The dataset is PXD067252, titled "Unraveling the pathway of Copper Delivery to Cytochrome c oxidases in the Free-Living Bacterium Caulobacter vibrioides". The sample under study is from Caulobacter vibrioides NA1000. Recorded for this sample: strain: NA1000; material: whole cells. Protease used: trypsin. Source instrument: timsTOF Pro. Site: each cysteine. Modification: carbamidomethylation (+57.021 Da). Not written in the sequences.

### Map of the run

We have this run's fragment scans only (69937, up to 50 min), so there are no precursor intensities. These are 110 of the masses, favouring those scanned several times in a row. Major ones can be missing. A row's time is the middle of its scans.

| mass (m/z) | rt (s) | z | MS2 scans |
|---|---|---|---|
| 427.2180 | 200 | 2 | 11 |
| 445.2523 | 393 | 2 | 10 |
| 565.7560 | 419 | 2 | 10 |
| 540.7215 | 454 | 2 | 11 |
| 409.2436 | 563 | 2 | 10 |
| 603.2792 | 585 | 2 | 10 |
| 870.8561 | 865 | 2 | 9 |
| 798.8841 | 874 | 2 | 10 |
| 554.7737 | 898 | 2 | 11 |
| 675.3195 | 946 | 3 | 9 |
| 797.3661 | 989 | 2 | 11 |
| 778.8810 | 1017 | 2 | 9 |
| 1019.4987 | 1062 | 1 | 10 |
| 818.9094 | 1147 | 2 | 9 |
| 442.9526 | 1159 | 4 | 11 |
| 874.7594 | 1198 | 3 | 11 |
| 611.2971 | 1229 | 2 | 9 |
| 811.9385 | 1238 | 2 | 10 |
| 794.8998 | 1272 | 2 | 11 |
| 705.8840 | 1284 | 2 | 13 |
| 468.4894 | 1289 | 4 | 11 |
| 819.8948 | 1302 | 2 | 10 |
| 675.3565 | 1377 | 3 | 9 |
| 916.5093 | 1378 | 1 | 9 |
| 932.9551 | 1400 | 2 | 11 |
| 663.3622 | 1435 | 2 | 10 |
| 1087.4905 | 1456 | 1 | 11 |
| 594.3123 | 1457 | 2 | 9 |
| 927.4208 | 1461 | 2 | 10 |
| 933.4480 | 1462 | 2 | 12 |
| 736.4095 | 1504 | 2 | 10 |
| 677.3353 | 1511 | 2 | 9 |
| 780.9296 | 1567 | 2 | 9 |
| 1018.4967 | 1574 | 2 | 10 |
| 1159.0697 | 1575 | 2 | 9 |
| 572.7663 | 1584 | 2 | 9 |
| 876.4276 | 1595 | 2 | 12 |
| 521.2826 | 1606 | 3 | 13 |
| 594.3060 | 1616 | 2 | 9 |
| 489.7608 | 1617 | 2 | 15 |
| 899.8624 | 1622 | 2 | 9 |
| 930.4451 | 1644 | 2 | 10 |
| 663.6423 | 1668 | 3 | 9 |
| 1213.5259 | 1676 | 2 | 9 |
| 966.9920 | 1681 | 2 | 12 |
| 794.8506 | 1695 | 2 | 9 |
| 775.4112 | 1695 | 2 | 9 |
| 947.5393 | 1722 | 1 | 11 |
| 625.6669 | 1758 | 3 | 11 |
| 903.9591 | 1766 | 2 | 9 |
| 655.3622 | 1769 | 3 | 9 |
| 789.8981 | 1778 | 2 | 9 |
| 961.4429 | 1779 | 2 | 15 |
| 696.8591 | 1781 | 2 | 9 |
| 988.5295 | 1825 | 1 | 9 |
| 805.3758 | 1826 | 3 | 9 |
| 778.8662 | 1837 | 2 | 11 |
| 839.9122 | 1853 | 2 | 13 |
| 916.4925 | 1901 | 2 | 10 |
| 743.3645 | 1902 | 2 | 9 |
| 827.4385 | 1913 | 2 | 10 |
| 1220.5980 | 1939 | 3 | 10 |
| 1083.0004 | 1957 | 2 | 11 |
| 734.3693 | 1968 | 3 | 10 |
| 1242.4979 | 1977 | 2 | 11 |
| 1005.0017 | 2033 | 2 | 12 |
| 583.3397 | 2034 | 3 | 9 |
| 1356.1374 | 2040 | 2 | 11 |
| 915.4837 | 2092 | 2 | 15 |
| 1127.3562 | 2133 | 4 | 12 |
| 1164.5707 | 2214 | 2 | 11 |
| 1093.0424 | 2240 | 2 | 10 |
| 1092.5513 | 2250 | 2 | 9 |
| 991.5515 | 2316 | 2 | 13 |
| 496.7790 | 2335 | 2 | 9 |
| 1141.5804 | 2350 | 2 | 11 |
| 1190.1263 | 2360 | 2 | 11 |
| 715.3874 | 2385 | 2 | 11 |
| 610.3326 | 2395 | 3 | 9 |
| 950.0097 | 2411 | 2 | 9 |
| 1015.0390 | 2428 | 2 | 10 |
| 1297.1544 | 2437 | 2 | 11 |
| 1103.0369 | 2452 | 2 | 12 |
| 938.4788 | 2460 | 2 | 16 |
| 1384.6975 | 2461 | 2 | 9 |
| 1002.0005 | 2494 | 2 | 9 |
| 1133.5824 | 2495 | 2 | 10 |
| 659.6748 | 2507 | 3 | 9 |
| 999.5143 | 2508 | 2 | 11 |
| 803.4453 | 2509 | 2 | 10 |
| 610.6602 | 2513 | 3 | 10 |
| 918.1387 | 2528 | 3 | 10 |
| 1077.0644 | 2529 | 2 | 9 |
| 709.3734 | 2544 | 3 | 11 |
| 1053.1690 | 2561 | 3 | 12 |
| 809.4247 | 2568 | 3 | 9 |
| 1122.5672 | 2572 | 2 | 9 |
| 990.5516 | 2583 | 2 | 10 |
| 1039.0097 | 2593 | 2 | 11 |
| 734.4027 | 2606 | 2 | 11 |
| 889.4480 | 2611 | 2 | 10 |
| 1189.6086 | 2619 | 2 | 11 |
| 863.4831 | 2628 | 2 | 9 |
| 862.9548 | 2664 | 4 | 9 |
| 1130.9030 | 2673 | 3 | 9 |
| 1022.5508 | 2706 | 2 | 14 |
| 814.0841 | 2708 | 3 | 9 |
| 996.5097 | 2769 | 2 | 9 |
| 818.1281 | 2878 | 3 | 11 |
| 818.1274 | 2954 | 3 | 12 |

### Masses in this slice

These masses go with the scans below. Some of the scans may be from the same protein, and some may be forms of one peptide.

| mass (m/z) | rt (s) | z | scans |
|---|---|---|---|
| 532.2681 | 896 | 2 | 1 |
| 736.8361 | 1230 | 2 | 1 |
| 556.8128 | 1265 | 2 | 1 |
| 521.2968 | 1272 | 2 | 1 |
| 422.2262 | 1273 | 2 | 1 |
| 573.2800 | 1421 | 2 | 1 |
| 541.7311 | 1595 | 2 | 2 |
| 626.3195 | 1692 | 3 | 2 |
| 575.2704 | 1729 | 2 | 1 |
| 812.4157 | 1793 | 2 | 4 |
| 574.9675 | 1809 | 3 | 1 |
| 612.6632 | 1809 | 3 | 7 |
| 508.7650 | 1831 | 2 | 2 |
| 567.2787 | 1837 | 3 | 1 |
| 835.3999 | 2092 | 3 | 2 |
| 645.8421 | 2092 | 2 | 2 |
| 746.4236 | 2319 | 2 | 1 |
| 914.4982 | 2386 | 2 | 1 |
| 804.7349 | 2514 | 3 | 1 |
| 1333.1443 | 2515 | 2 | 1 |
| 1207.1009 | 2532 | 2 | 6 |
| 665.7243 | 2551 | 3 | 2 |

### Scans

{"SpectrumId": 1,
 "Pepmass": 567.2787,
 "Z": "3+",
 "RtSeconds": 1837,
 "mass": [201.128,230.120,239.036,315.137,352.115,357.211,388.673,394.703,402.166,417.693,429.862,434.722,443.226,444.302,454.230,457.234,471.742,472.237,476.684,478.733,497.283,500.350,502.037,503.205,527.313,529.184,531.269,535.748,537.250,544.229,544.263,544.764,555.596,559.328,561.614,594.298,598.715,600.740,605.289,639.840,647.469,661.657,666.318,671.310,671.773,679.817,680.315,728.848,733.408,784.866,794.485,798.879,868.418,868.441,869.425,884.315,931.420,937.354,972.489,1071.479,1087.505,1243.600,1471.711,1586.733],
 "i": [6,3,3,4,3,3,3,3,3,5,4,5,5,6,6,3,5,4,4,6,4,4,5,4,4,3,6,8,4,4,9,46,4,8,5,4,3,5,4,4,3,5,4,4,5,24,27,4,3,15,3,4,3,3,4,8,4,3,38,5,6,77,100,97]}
Match: IDLDGVDSPNDDLRR 99%
Annotated peaks: y13 (1471.711), y14 (1586.733), y11 (1243.600), y8 (972.489), y12^2 M+1 (680.315), y12^2 (679.817), y14-H2O^2 (784.866), y9^2 (544.263), y9-NH3^2 (535.748), y4 (559.328), y3 (444.302), y9 (1087.505), y7-NH3^2 (434.722), y7^2 (443.226), y12-NH3^2 (671.310), y7-NH3 (868.418), y6^2 (394.703), b4 (457.234)

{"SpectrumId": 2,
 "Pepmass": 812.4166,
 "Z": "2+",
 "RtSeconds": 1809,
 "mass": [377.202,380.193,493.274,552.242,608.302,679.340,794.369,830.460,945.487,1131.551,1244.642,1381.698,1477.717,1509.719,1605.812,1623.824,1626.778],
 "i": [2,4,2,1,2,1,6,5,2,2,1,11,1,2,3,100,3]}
Match: IEHLDADPEKVTEK 99%
Annotated peaks: prec (1623.824), y12 (1381.698), b7 (794.369), y7 (830.460), b3 (380.193), y10 (1131.551), y3 (377.202), b5 (608.302), b4 (493.274), y8 (945.487), b13 (1477.717), b6 (679.340), y11 (1244.642)

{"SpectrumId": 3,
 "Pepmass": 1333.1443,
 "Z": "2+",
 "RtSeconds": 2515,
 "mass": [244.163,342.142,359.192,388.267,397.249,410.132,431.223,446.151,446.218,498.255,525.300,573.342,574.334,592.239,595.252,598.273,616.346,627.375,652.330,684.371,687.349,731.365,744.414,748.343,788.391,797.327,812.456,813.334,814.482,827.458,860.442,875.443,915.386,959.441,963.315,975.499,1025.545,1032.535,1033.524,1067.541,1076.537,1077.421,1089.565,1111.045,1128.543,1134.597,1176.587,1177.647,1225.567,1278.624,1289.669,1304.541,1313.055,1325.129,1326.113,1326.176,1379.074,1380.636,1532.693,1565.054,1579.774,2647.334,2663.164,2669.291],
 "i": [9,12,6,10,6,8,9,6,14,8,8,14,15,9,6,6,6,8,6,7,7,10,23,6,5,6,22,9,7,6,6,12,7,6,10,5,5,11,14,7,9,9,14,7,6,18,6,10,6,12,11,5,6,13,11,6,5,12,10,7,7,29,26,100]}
Match: AQDGGSPAETYLNEVTGYGPLVSDPK 90%
Annotated peaks: y8 (812.456), y4 (446.218), y10 (1032.535), b15 (1532.693), y2 (244.163), b9 (813.334), y3 (359.192), b7-H2O (595.252), y9 (975.499)

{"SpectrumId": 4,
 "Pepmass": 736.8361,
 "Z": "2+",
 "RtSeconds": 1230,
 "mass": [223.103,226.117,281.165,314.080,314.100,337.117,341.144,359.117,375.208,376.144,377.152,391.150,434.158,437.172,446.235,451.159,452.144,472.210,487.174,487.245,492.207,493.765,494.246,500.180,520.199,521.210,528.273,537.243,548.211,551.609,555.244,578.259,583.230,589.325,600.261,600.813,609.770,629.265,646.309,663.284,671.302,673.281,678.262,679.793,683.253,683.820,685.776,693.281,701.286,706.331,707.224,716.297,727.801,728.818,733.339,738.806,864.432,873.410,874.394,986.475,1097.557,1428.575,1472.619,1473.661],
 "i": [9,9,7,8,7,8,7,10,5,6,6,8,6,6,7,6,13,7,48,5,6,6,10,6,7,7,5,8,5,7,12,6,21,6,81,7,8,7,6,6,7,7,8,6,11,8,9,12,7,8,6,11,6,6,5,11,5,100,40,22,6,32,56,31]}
Match: unknown

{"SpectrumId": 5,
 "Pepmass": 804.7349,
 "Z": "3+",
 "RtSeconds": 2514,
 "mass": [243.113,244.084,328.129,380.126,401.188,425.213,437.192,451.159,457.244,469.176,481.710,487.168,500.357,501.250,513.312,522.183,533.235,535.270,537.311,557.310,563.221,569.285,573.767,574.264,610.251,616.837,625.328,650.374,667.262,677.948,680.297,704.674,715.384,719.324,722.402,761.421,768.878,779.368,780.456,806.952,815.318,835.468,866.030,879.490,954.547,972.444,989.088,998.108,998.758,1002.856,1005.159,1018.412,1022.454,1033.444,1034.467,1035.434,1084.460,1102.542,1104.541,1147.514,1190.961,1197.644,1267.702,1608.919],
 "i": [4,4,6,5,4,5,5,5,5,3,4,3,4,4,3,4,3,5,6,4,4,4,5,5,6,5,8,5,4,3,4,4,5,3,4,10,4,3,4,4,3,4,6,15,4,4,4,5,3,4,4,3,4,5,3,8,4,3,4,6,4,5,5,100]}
Match: VWDFNGDGAALAGGTTTQLYNLK 90%
Annotated peaks: y7 (879.490), y15^2 (761.421), y12-NH3^2 (625.328), y4 (537.311), b10 (1033.444), b3 (401.188), b6 (719.324)

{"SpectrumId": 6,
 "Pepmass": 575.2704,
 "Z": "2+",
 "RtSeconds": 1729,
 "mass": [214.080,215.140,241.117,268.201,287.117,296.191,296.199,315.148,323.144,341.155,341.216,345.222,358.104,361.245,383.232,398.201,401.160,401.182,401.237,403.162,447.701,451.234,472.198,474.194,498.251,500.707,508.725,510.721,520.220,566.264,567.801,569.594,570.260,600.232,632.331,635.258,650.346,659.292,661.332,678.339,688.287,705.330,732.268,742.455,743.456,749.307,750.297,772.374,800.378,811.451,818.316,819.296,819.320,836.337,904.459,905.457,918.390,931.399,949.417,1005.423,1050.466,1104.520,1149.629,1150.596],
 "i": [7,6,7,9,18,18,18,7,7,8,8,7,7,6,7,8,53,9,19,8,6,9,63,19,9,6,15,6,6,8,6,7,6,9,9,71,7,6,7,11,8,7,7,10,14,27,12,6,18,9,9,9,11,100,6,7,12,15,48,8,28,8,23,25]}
Match: VTLSNYAGGHM 99%
Annotated peaks: y8 (836.337), y6 (635.258), y5 (472.198), y4 (401.160), y9 (949.417), y10 (1050.466), y7 (749.307), b4 (401.237), y2 (287.117), b3-H2O (296.199), y9-H2O (931.399), y8-NH3 (819.320), b6 (678.339), y8-H2O (818.316), b5-NH3 (498.251), prec-H2O^2 (566.264), b4-H2O (383.232), internal AGGH (323.144), y7-NH3 (732.268), a6 (650.346), internal TL (215.140)

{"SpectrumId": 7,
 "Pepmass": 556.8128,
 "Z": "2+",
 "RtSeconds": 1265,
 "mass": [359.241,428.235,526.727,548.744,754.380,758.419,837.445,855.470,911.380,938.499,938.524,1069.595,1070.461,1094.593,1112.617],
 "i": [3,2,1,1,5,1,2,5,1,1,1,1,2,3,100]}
Match: TRPNGLDIAR 90%
Annotated peaks: prec (1112.617), y8 (855.470), b7 (754.380), y3 (359.241), y8-H2O (837.445), y8^2 (428.235), y7 (758.419), b9 (938.499)

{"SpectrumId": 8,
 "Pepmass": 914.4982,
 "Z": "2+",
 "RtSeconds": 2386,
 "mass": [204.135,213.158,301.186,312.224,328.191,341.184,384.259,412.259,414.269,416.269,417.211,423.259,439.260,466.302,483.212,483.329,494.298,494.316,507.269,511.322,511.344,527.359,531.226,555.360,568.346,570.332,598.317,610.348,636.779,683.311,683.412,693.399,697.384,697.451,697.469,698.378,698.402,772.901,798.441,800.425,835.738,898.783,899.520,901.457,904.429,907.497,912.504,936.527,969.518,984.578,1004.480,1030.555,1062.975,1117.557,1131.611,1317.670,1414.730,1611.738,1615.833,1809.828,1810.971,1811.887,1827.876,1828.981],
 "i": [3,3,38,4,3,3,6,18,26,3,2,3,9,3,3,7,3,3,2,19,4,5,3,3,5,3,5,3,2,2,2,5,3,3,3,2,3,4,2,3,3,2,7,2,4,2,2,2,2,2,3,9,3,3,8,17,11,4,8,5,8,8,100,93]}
Match: VIAQVGETMSDGLILPGK 65% or VIAQVGETMSDGLLLPGK 30%
Leucine and isoleucine cannot be told apart here.
Annotated peaks (first sequence): y3 (301.186), y4 (414.269), b5 (511.322), b4 (412.259), y13 (1317.670), b14 (1414.730), y10 (1030.555), y11 (1131.611), y16 (1615.833), a5 (483.329), y9 (899.520), a4 (384.259), y5 (527.359), b6 (568.346), y15^2 (772.901), b2 (213.158), b7 (697.384), b5-NH3 (494.298), y7 (697.469), y2 (204.135), b8 (798.441), y10-NH3^2 (507.269)

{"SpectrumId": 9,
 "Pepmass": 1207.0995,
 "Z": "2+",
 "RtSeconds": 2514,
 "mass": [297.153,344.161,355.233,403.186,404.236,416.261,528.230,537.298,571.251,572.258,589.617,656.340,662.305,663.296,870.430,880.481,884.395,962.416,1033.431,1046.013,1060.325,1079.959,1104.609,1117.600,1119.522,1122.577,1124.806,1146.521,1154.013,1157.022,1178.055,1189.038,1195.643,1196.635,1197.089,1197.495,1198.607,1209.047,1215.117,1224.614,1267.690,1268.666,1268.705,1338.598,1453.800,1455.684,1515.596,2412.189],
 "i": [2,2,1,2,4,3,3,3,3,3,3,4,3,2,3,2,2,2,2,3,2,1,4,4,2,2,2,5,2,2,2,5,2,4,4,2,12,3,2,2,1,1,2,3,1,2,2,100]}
Match: VWDFNGDGAALAGGTTTQLYNLK at M+1 75%
Annotated peaks: prec (2412.189), b11 (1146.521), b5 (662.305), y4 (537.298), b9 (962.416), y11 (1195.643), b10 (1033.431)

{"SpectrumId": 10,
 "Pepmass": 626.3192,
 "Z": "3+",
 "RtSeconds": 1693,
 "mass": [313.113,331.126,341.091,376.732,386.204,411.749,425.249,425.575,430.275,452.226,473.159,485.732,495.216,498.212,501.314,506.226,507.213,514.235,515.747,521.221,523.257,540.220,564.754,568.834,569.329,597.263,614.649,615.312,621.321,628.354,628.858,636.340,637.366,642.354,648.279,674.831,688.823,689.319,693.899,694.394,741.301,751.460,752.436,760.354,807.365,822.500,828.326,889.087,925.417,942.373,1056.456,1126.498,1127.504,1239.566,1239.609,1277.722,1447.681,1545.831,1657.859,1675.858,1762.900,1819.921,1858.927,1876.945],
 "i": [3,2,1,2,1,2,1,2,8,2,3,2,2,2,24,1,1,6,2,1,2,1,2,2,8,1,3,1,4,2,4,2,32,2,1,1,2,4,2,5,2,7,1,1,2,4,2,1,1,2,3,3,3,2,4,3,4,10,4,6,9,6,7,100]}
Match: GGSECIHSNLAIHAAIAR 65% or GGSECIHSNLALHAAIAR 30%
Leucine and isoleucine cannot be told apart here.
Annotated peaks (first sequence): prec (1876.945), y12^2 (637.366), y5 (501.314), y16 (1762.900), y4 (430.275), y7 (751.460), y15 (1675.858), y17 (1819.921), b14 (1447.681), y8 (822.500), y15-H2O (1657.859), y12-NH3^2 (628.858), b4-H2O (313.113), b11 M+1 (1127.504), b11 (1126.498), y13^2 (693.899), b8 (828.326), y8^2 (411.749), b13^2 (688.823), b12 (1239.566), b7 (741.301), y11^2 (568.834), b9 (942.373), y12-H2O^2 (628.354), internal CIHS (498.212), internal IHSN (452.226), b4 (331.126), internal ECIH (540.220), internal SNLA (386.204)

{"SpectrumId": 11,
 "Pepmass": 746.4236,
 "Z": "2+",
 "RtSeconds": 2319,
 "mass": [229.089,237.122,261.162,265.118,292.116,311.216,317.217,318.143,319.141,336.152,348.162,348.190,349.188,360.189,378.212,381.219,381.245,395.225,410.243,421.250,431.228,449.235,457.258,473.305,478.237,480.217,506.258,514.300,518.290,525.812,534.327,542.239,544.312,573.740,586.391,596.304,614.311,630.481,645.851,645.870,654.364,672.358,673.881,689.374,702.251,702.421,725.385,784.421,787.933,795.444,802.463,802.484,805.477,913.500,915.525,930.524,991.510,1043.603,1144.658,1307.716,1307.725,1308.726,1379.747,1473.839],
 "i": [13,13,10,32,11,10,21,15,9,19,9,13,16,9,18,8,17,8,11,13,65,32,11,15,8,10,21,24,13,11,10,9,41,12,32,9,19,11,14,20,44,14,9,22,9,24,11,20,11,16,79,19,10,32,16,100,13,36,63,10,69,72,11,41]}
Match: LAYTLQTDLGVAVK 99%
Annotated peaks: y9 (930.524), y8 (802.463), y12 M+1 (1308.726), y12 (1307.725), b4-H2O (431.228), y11 (1144.658), y12^2 (654.364), b5-H2O (544.312), y10 (1043.603), y6 (586.391), b4 (449.235), internal YT (265.118), y9-NH3 (913.500), y3 (317.217), internal YTLQ (506.258), internal AYT (336.152), y5 (473.305), internal AYT-H2O (318.143), y12-NH3^2 (645.851), internal YT-CO (237.122), b3 (348.190), y9-NH3^2 (457.258)

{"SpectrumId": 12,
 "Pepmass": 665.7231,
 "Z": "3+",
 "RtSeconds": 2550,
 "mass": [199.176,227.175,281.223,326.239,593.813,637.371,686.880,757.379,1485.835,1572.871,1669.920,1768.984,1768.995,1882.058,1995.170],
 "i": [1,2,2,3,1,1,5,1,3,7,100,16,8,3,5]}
Match: LLVPSLTADRLEQLSLAR 90%
Annotated peaks: y15 (1669.920), y16 (1768.995), y14 (1572.871), prec (1995.170), y12^2 (686.880), y13 (1485.835), b3 (326.239), y17 (1882.058), b2 (227.175)

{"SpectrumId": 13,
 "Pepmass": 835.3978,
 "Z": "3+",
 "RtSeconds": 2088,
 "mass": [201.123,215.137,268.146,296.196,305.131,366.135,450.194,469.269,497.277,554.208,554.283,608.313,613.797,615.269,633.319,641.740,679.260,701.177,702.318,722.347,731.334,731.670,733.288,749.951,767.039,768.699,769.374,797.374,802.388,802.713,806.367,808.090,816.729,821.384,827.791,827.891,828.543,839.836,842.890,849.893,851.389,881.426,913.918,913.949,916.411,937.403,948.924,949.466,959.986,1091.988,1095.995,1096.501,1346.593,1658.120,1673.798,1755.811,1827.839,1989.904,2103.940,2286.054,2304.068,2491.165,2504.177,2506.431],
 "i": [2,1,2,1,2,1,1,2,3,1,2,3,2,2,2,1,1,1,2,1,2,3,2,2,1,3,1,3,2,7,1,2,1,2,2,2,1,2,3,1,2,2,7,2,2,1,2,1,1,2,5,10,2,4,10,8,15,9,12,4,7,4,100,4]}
Relative to scan 6, this peptide measures about 1354.65 Da heavier. Shifted by that mass: that scan's y4 to 1755.811 (y16 here), y6 to 1989.904 (y18 here), y7 to 2103.940 (y19 here), y9 to 2304.068 (y21 here).
Match: VTLSNYAGGHMFYSRPDSGAAFR 99%
Annotated peaks: prec (2504.177), y19 (2103.940), y20^2 M+1 (1096.501), y18 (1989.904), y16 (1755.811), y21 (2304.068), y17^2 (913.918), y20^2 (1095.995), y21-H2O (2286.054), b5-H2O (497.277), y6 (608.313), b15^2 (842.890), b17^2 (948.924), b2 (201.123), y8-H2O (802.388), b21^2 (1091.988), y14^2 (821.384), y11^2 (613.797), y15^2 (849.893), b3-H2O (296.196)

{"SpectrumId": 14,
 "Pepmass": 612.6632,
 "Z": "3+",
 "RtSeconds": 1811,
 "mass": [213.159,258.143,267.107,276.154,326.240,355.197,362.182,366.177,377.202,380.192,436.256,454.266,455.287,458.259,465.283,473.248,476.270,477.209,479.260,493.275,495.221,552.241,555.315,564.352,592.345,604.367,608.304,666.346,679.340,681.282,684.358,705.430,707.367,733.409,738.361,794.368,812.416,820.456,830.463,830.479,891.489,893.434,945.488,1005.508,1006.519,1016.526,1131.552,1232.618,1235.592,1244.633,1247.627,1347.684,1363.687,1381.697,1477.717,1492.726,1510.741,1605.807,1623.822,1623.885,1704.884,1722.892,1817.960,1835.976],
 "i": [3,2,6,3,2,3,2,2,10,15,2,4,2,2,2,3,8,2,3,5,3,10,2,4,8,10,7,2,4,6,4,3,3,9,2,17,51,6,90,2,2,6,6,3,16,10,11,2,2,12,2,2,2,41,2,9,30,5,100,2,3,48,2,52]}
Relative to scan 2, this peptide measures about 212.15 Da heavier. The peaks in common include scan 2's y3, y7, y8, y10, y11 and y12. Moved by the same mass: that scan's b3 to 592.345 (b5 here), b4 to 705.430 (b6 here), b5 to 820.456 (b7 here), b6 to 891.489 (b8 here), b7 to 1006.519 (b9 here).
Match: IVIEHLDADPEKVTEK 99%
Annotated peaks: y14 (1623.822), y7 (830.463), prec (1835.976), y14^2 (812.416), y15 (1722.892), y12 (1381.697), y13 (1510.741), b9 (1006.519), internal IEH (380.192), y11 (1244.633), y10 (1131.552), y9 (1016.526), y5 (604.367), y3 (377.202), y13-H2O (1492.726), y6 (733.409), y4 (476.270), b5 (592.345), internal EH (267.107), b7 (820.456), y8 (945.488), y14-H2O (1605.807), internal IEHL (493.275), internal PEKV (454.266), internal PEKVTE (684.358), a5 (564.352), y15-H2O (1704.884), b6 (705.430), internal PEK (355.197), y8^2 (473.248), internal VIEH (479.260), y2 (276.154), b2 (213.159), internal EHLD (495.221), y12-H2O (1363.687), internal HLD (366.177), b4 (455.287), b8 (891.489), y4-H2O (458.259), b11 (1232.618), internal IEH-H2O (362.182), b3 (326.240), internal PEKVT (555.315), y2-H2O (258.143)

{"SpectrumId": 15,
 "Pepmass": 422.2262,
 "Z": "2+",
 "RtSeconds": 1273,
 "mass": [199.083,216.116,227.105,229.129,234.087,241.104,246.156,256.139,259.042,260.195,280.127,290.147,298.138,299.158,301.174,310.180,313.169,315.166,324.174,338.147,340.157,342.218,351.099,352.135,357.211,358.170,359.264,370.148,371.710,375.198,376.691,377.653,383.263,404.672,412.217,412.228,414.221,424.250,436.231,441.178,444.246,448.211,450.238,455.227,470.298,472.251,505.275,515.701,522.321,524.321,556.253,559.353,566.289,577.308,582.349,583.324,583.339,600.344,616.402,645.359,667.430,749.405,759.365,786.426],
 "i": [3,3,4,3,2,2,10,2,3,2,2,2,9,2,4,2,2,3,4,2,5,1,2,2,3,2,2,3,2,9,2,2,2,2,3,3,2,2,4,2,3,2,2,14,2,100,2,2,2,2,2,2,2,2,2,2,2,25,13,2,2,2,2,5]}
Match: GWKPEAR 99%
Annotated peaks: y4 (472.251), y5 (600.344), y4-NH3 (455.227), y2 (246.156), y3 (375.198), internal PEA (298.138), y6 (786.426), y2-NH3 (229.129), internal PEA-H2O (280.127), y5-NH3 (583.324), y3-NH3 (358.170)

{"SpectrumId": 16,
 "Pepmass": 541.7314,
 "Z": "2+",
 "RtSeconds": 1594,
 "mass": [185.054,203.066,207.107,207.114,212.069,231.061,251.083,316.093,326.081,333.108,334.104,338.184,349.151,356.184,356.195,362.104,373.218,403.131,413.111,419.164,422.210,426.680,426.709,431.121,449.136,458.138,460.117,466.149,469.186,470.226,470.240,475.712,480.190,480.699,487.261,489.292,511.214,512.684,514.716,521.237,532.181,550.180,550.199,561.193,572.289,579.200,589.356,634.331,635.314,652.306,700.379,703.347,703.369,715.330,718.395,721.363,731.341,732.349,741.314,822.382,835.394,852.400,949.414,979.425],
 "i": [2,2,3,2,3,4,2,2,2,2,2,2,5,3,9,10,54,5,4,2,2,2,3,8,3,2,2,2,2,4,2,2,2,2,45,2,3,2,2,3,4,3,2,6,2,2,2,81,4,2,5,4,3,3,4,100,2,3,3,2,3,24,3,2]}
Match: none found

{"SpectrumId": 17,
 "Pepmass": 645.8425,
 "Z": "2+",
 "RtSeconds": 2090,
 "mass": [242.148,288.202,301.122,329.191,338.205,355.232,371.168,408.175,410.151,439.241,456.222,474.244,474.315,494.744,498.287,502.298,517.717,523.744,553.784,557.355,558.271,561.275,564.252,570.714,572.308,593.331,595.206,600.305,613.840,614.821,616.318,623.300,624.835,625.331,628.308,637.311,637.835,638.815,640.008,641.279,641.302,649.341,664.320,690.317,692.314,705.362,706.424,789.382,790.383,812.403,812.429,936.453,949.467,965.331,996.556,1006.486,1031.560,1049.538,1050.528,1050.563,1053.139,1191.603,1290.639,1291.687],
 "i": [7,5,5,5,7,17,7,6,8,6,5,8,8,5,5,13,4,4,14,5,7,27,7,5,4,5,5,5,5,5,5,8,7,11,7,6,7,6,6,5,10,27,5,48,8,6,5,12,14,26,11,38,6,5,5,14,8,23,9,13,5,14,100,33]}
Match: LQLFVESQNGR 99%
Annotated peaks: y6 (690.317), y8 (936.453), y5 (561.275), y9 (1049.538), b3 (355.232), b4 (502.298), y7 (789.382), y4 (474.244), b2 (242.148), b3-NH3 (338.205)

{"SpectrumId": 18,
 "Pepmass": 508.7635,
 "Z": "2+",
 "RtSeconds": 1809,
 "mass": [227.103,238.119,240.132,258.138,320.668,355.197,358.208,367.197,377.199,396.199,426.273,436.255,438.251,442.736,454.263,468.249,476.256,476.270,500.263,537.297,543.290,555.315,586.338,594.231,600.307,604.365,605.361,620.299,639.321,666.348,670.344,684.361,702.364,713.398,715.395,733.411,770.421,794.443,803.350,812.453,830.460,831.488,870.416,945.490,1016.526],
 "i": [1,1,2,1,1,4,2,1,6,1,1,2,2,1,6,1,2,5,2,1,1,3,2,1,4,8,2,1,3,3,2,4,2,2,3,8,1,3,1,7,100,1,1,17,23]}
Against scan 2, the neutral mass is about 607.31 Da lighter. The peaks in common include that scan's y3, y7 and y8. Moved by the same mass: that scan's b13 to 870.416 (b8 here).
Match: ADPEKVTEK 99%
Annotated peaks: y7 (830.460), prec (1016.526), y8 (945.490), y6 (733.411), y5 (604.365), y7-H2O (812.453), y3 (377.199), internal PEKV (454.263), y4 (476.270), internal PEK (355.197), internal PEKVT (555.315), y6-H2O (715.395), internal PE (227.103), b8 (870.416), b6^2 (320.668)

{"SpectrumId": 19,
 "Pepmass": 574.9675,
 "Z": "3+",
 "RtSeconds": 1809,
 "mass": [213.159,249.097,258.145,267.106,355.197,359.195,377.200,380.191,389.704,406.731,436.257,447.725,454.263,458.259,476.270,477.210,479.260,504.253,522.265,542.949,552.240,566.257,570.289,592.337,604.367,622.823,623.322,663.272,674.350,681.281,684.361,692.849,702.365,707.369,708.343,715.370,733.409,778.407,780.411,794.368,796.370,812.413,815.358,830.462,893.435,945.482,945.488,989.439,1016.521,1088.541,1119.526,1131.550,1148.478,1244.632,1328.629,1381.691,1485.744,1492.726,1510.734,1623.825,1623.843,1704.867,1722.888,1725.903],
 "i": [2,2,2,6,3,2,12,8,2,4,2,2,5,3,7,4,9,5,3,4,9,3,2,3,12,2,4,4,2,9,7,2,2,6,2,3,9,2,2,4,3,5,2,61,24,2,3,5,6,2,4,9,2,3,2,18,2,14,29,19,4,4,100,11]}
Against scan 2, this peptide measures about 99.06 Da heavier. The peaks in common include that scan's y3, y7, y8, y10, y11 and y12. Moved by the same mass: scan 2's b3 to 479.260 (b4 here), b4 to 592.337 (b5 here), b5 to 707.369 (b6 here), b6 to 778.407 (b7 here), b7 to 893.435 (b8 here).
Match: VIEHLDADPEKVTEK 99%
Annotated peaks: prec (1722.888), y7 (830.462), y13 (1510.734), b8 (893.435), y14 (1623.825), y12 (1381.691), y13-H2O (1492.726), y5 (604.367), y3 (377.200), y10 (1131.550), y6 (733.409), b4 (479.260), internal IEH (380.191), y4 (476.270), y9 (1016.521), b6 (707.369), internal EH (267.106), y14^2 (812.413), internal PEKV (454.263), y13^3 (504.253), y7-H2O^2 (406.731), b10 (1119.526), y11^2 M+1 (623.322), y4-H2O (458.259), internal PEK (355.197), y8 (945.488), b5 (592.337), y11 (1244.632), b13-H2O^2 (715.370), y11^2 (622.823), b2 (213.159), internal EH-H2O (249.097), b7 (778.407), y2-H2O (258.145), y3-H2O (359.195), b7^2 (389.704)

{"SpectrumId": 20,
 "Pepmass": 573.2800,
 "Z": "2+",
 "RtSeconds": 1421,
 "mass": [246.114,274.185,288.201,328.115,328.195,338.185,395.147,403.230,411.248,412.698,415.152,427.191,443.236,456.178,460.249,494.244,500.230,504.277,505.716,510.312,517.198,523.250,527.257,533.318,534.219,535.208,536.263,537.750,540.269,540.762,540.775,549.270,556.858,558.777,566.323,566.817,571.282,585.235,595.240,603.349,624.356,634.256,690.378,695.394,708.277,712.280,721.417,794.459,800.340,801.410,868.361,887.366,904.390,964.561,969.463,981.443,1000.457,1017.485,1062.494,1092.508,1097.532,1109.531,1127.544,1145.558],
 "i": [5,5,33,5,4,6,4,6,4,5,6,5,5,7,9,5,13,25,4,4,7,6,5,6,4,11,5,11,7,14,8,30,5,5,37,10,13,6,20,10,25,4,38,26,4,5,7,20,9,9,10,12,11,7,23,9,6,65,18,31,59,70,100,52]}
Match: GADTE[-18.0106]SVTDLR 45% or GADT[-18.0106]ESVTDLR 25% or GAD[-18.0106]TESVTDLR 15%
Same sequence; the site is what is uncertain.
Annotated peaks (first sequence): y9 (1017.485), y6 (690.378), y2 (288.201), y4 (504.277), y5 (603.349), y7 (801.410), y3 (403.230), y9-NH3 (1000.457)

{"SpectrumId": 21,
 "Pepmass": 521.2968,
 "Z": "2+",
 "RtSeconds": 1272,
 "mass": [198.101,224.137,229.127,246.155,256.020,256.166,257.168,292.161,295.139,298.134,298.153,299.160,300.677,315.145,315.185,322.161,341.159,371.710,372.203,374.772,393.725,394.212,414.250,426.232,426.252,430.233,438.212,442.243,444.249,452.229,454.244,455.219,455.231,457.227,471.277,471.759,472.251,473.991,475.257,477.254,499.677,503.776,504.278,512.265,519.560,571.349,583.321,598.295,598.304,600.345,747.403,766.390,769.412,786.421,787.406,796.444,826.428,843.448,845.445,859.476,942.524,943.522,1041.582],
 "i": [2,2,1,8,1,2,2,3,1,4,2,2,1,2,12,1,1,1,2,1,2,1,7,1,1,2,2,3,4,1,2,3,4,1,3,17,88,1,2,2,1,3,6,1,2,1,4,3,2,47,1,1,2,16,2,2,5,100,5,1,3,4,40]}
Relative to scan 15, the neutral mass is about 198.14 Da heavier. Recurring here: scan 15's y2, y4, y5 and y6.
Match: VVGWKPEAR 99%
Annotated peaks: y7 (843.448), y4 (472.251), y5 (600.345), prec (1041.582), y8^2 (471.759), y6 (786.421), y2 (246.155), a4 (414.250), y7-NH3 (826.428), y5-NH3 (583.321), b4 (442.243), y4-NH3 (455.219), y5-NH3^2 (292.161), y8 (942.524), y6-NH3 (769.412), b3 (256.166), internal GWK (372.203), b7 (796.444), y4-H2O (454.244), y5^2 (300.677), y2-NH3 (229.127), internal KPEA (426.232)

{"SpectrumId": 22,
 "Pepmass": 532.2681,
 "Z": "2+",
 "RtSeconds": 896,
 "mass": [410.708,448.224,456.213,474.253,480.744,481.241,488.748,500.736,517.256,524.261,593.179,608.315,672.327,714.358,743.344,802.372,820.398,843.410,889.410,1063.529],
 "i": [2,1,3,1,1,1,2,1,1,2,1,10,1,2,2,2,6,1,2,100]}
Match: SRPDSGAAFR 85%
Annotated peaks: prec (1063.529), y6 (608.315), y8 (820.398), b4 (456.213), y8^2 (410.708), y9^2 (488.748), y8-H2O (802.372), b9 (889.410)

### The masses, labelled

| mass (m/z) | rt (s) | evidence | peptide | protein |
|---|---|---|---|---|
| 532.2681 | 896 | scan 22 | SRPDSGAAFR | Carboxypeptidase S1 (A0A0H3CDB9) |
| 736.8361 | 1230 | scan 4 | unassigned | - |
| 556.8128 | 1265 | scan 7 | TRPNGLDIAR | proA |
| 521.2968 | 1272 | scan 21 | VVGWKPEAR | Carboxypeptidase S1 (A0A0H3CDB9) |
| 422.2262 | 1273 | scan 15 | GWKPEAR | Carboxypeptidase S1 (A0A0H3CDB9) |
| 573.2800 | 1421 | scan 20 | GADTE[-18.0106]SVTDLR (site uncertain) | Carboxypeptidase S1 (A0A0H3CDB9) |
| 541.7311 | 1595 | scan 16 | unassigned | - |
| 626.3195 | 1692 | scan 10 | GGSECIHSNLAIHAAIAR (I or L uncertain) | proA |
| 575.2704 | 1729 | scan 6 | VTLSNYAGGHM | Carboxypeptidase S1 (A0A0H3CDB9) |
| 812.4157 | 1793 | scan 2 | IEHLDADPEKVTEK | acpP |
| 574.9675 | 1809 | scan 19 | VIEHLDADPEKVTEK | acpP |
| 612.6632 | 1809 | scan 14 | IVIEHLDADPEKVTEK | acpP |
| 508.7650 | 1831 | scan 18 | ADPEKVTEK | acpP |
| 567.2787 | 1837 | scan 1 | IDLDGVDSPNDDLRR | dTDP-glucose 4,6-dehydratase (A0A0H3C7C2) |
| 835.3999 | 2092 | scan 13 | VTLSNYAGGHMFYSRPDSGAAFR | Carboxypeptidase S1 (A0A0H3CDB9) |
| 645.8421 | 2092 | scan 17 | LQLFVESQNGR | dTDP-glucose 4,6-dehydratase (A0A0H3C7C2) |
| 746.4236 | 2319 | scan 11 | LAYTLQTDLGVAVK | Carboxypeptidase S1 (A0A0H3CDB9) |
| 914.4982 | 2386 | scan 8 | VIAQVGETMSDGLILPGK (I or L uncertain) | dTDP-glucose 4,6-dehydratase (A0A0H3C7C2) |
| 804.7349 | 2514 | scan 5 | VWDFNGDGAALAGGTTTQLYNLK | dTDP-glucose 4,6-dehydratase (A0A0H3C7C2) |
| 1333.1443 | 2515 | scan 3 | AQDGGSPAETYLNEVTGYGPLVSDPK | dTDP-glucose 4,6-dehydratase (A0A0H3C7C2) |
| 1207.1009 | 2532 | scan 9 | VWDFNGDGAALAGGTTTQLYNLK at M+1 (uncertain) | dTDP-glucose 4,6-dehydratase (A0A0H3C7C2), if the peptide is right |
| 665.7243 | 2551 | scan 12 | LLVPSLTADRLEQLSLAR | GntR-family transcriptional regulator (A0A0H3CBW0) |

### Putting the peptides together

- Scans 1, 3, 5, 8 and 17: 5 peptides of dTDP-glucose 4,6-dehydratase (CCNA_01439, A0A0H3C7C2). These scans cover residues 25-50, 63-80, 127-149, 295-309 and 368-378 of its 466 residues. Scan 9 may belong here too.
- Scans 2, 14, 18 and 19: 4 peptides of Acyl carrier protein (acpP, B8GVP4). These scans cover residues 11-26 of its 78 residues.
- Scans 6, 11, 13, 15, 20, 21 and 22: 7 peptides of Carboxypeptidase S1 (CCNA_03531, A0A0H3CDB9). These scans cover residues 225-238, 395-403, 420-430 and 472-494 of its 504 residues.
- Scans 7 and 10: 2 peptides of Gamma-glutamyl phosphate reductase (proA, Q9A2X6). These scans cover residues 97-106 and 143-160 of its 413 residues.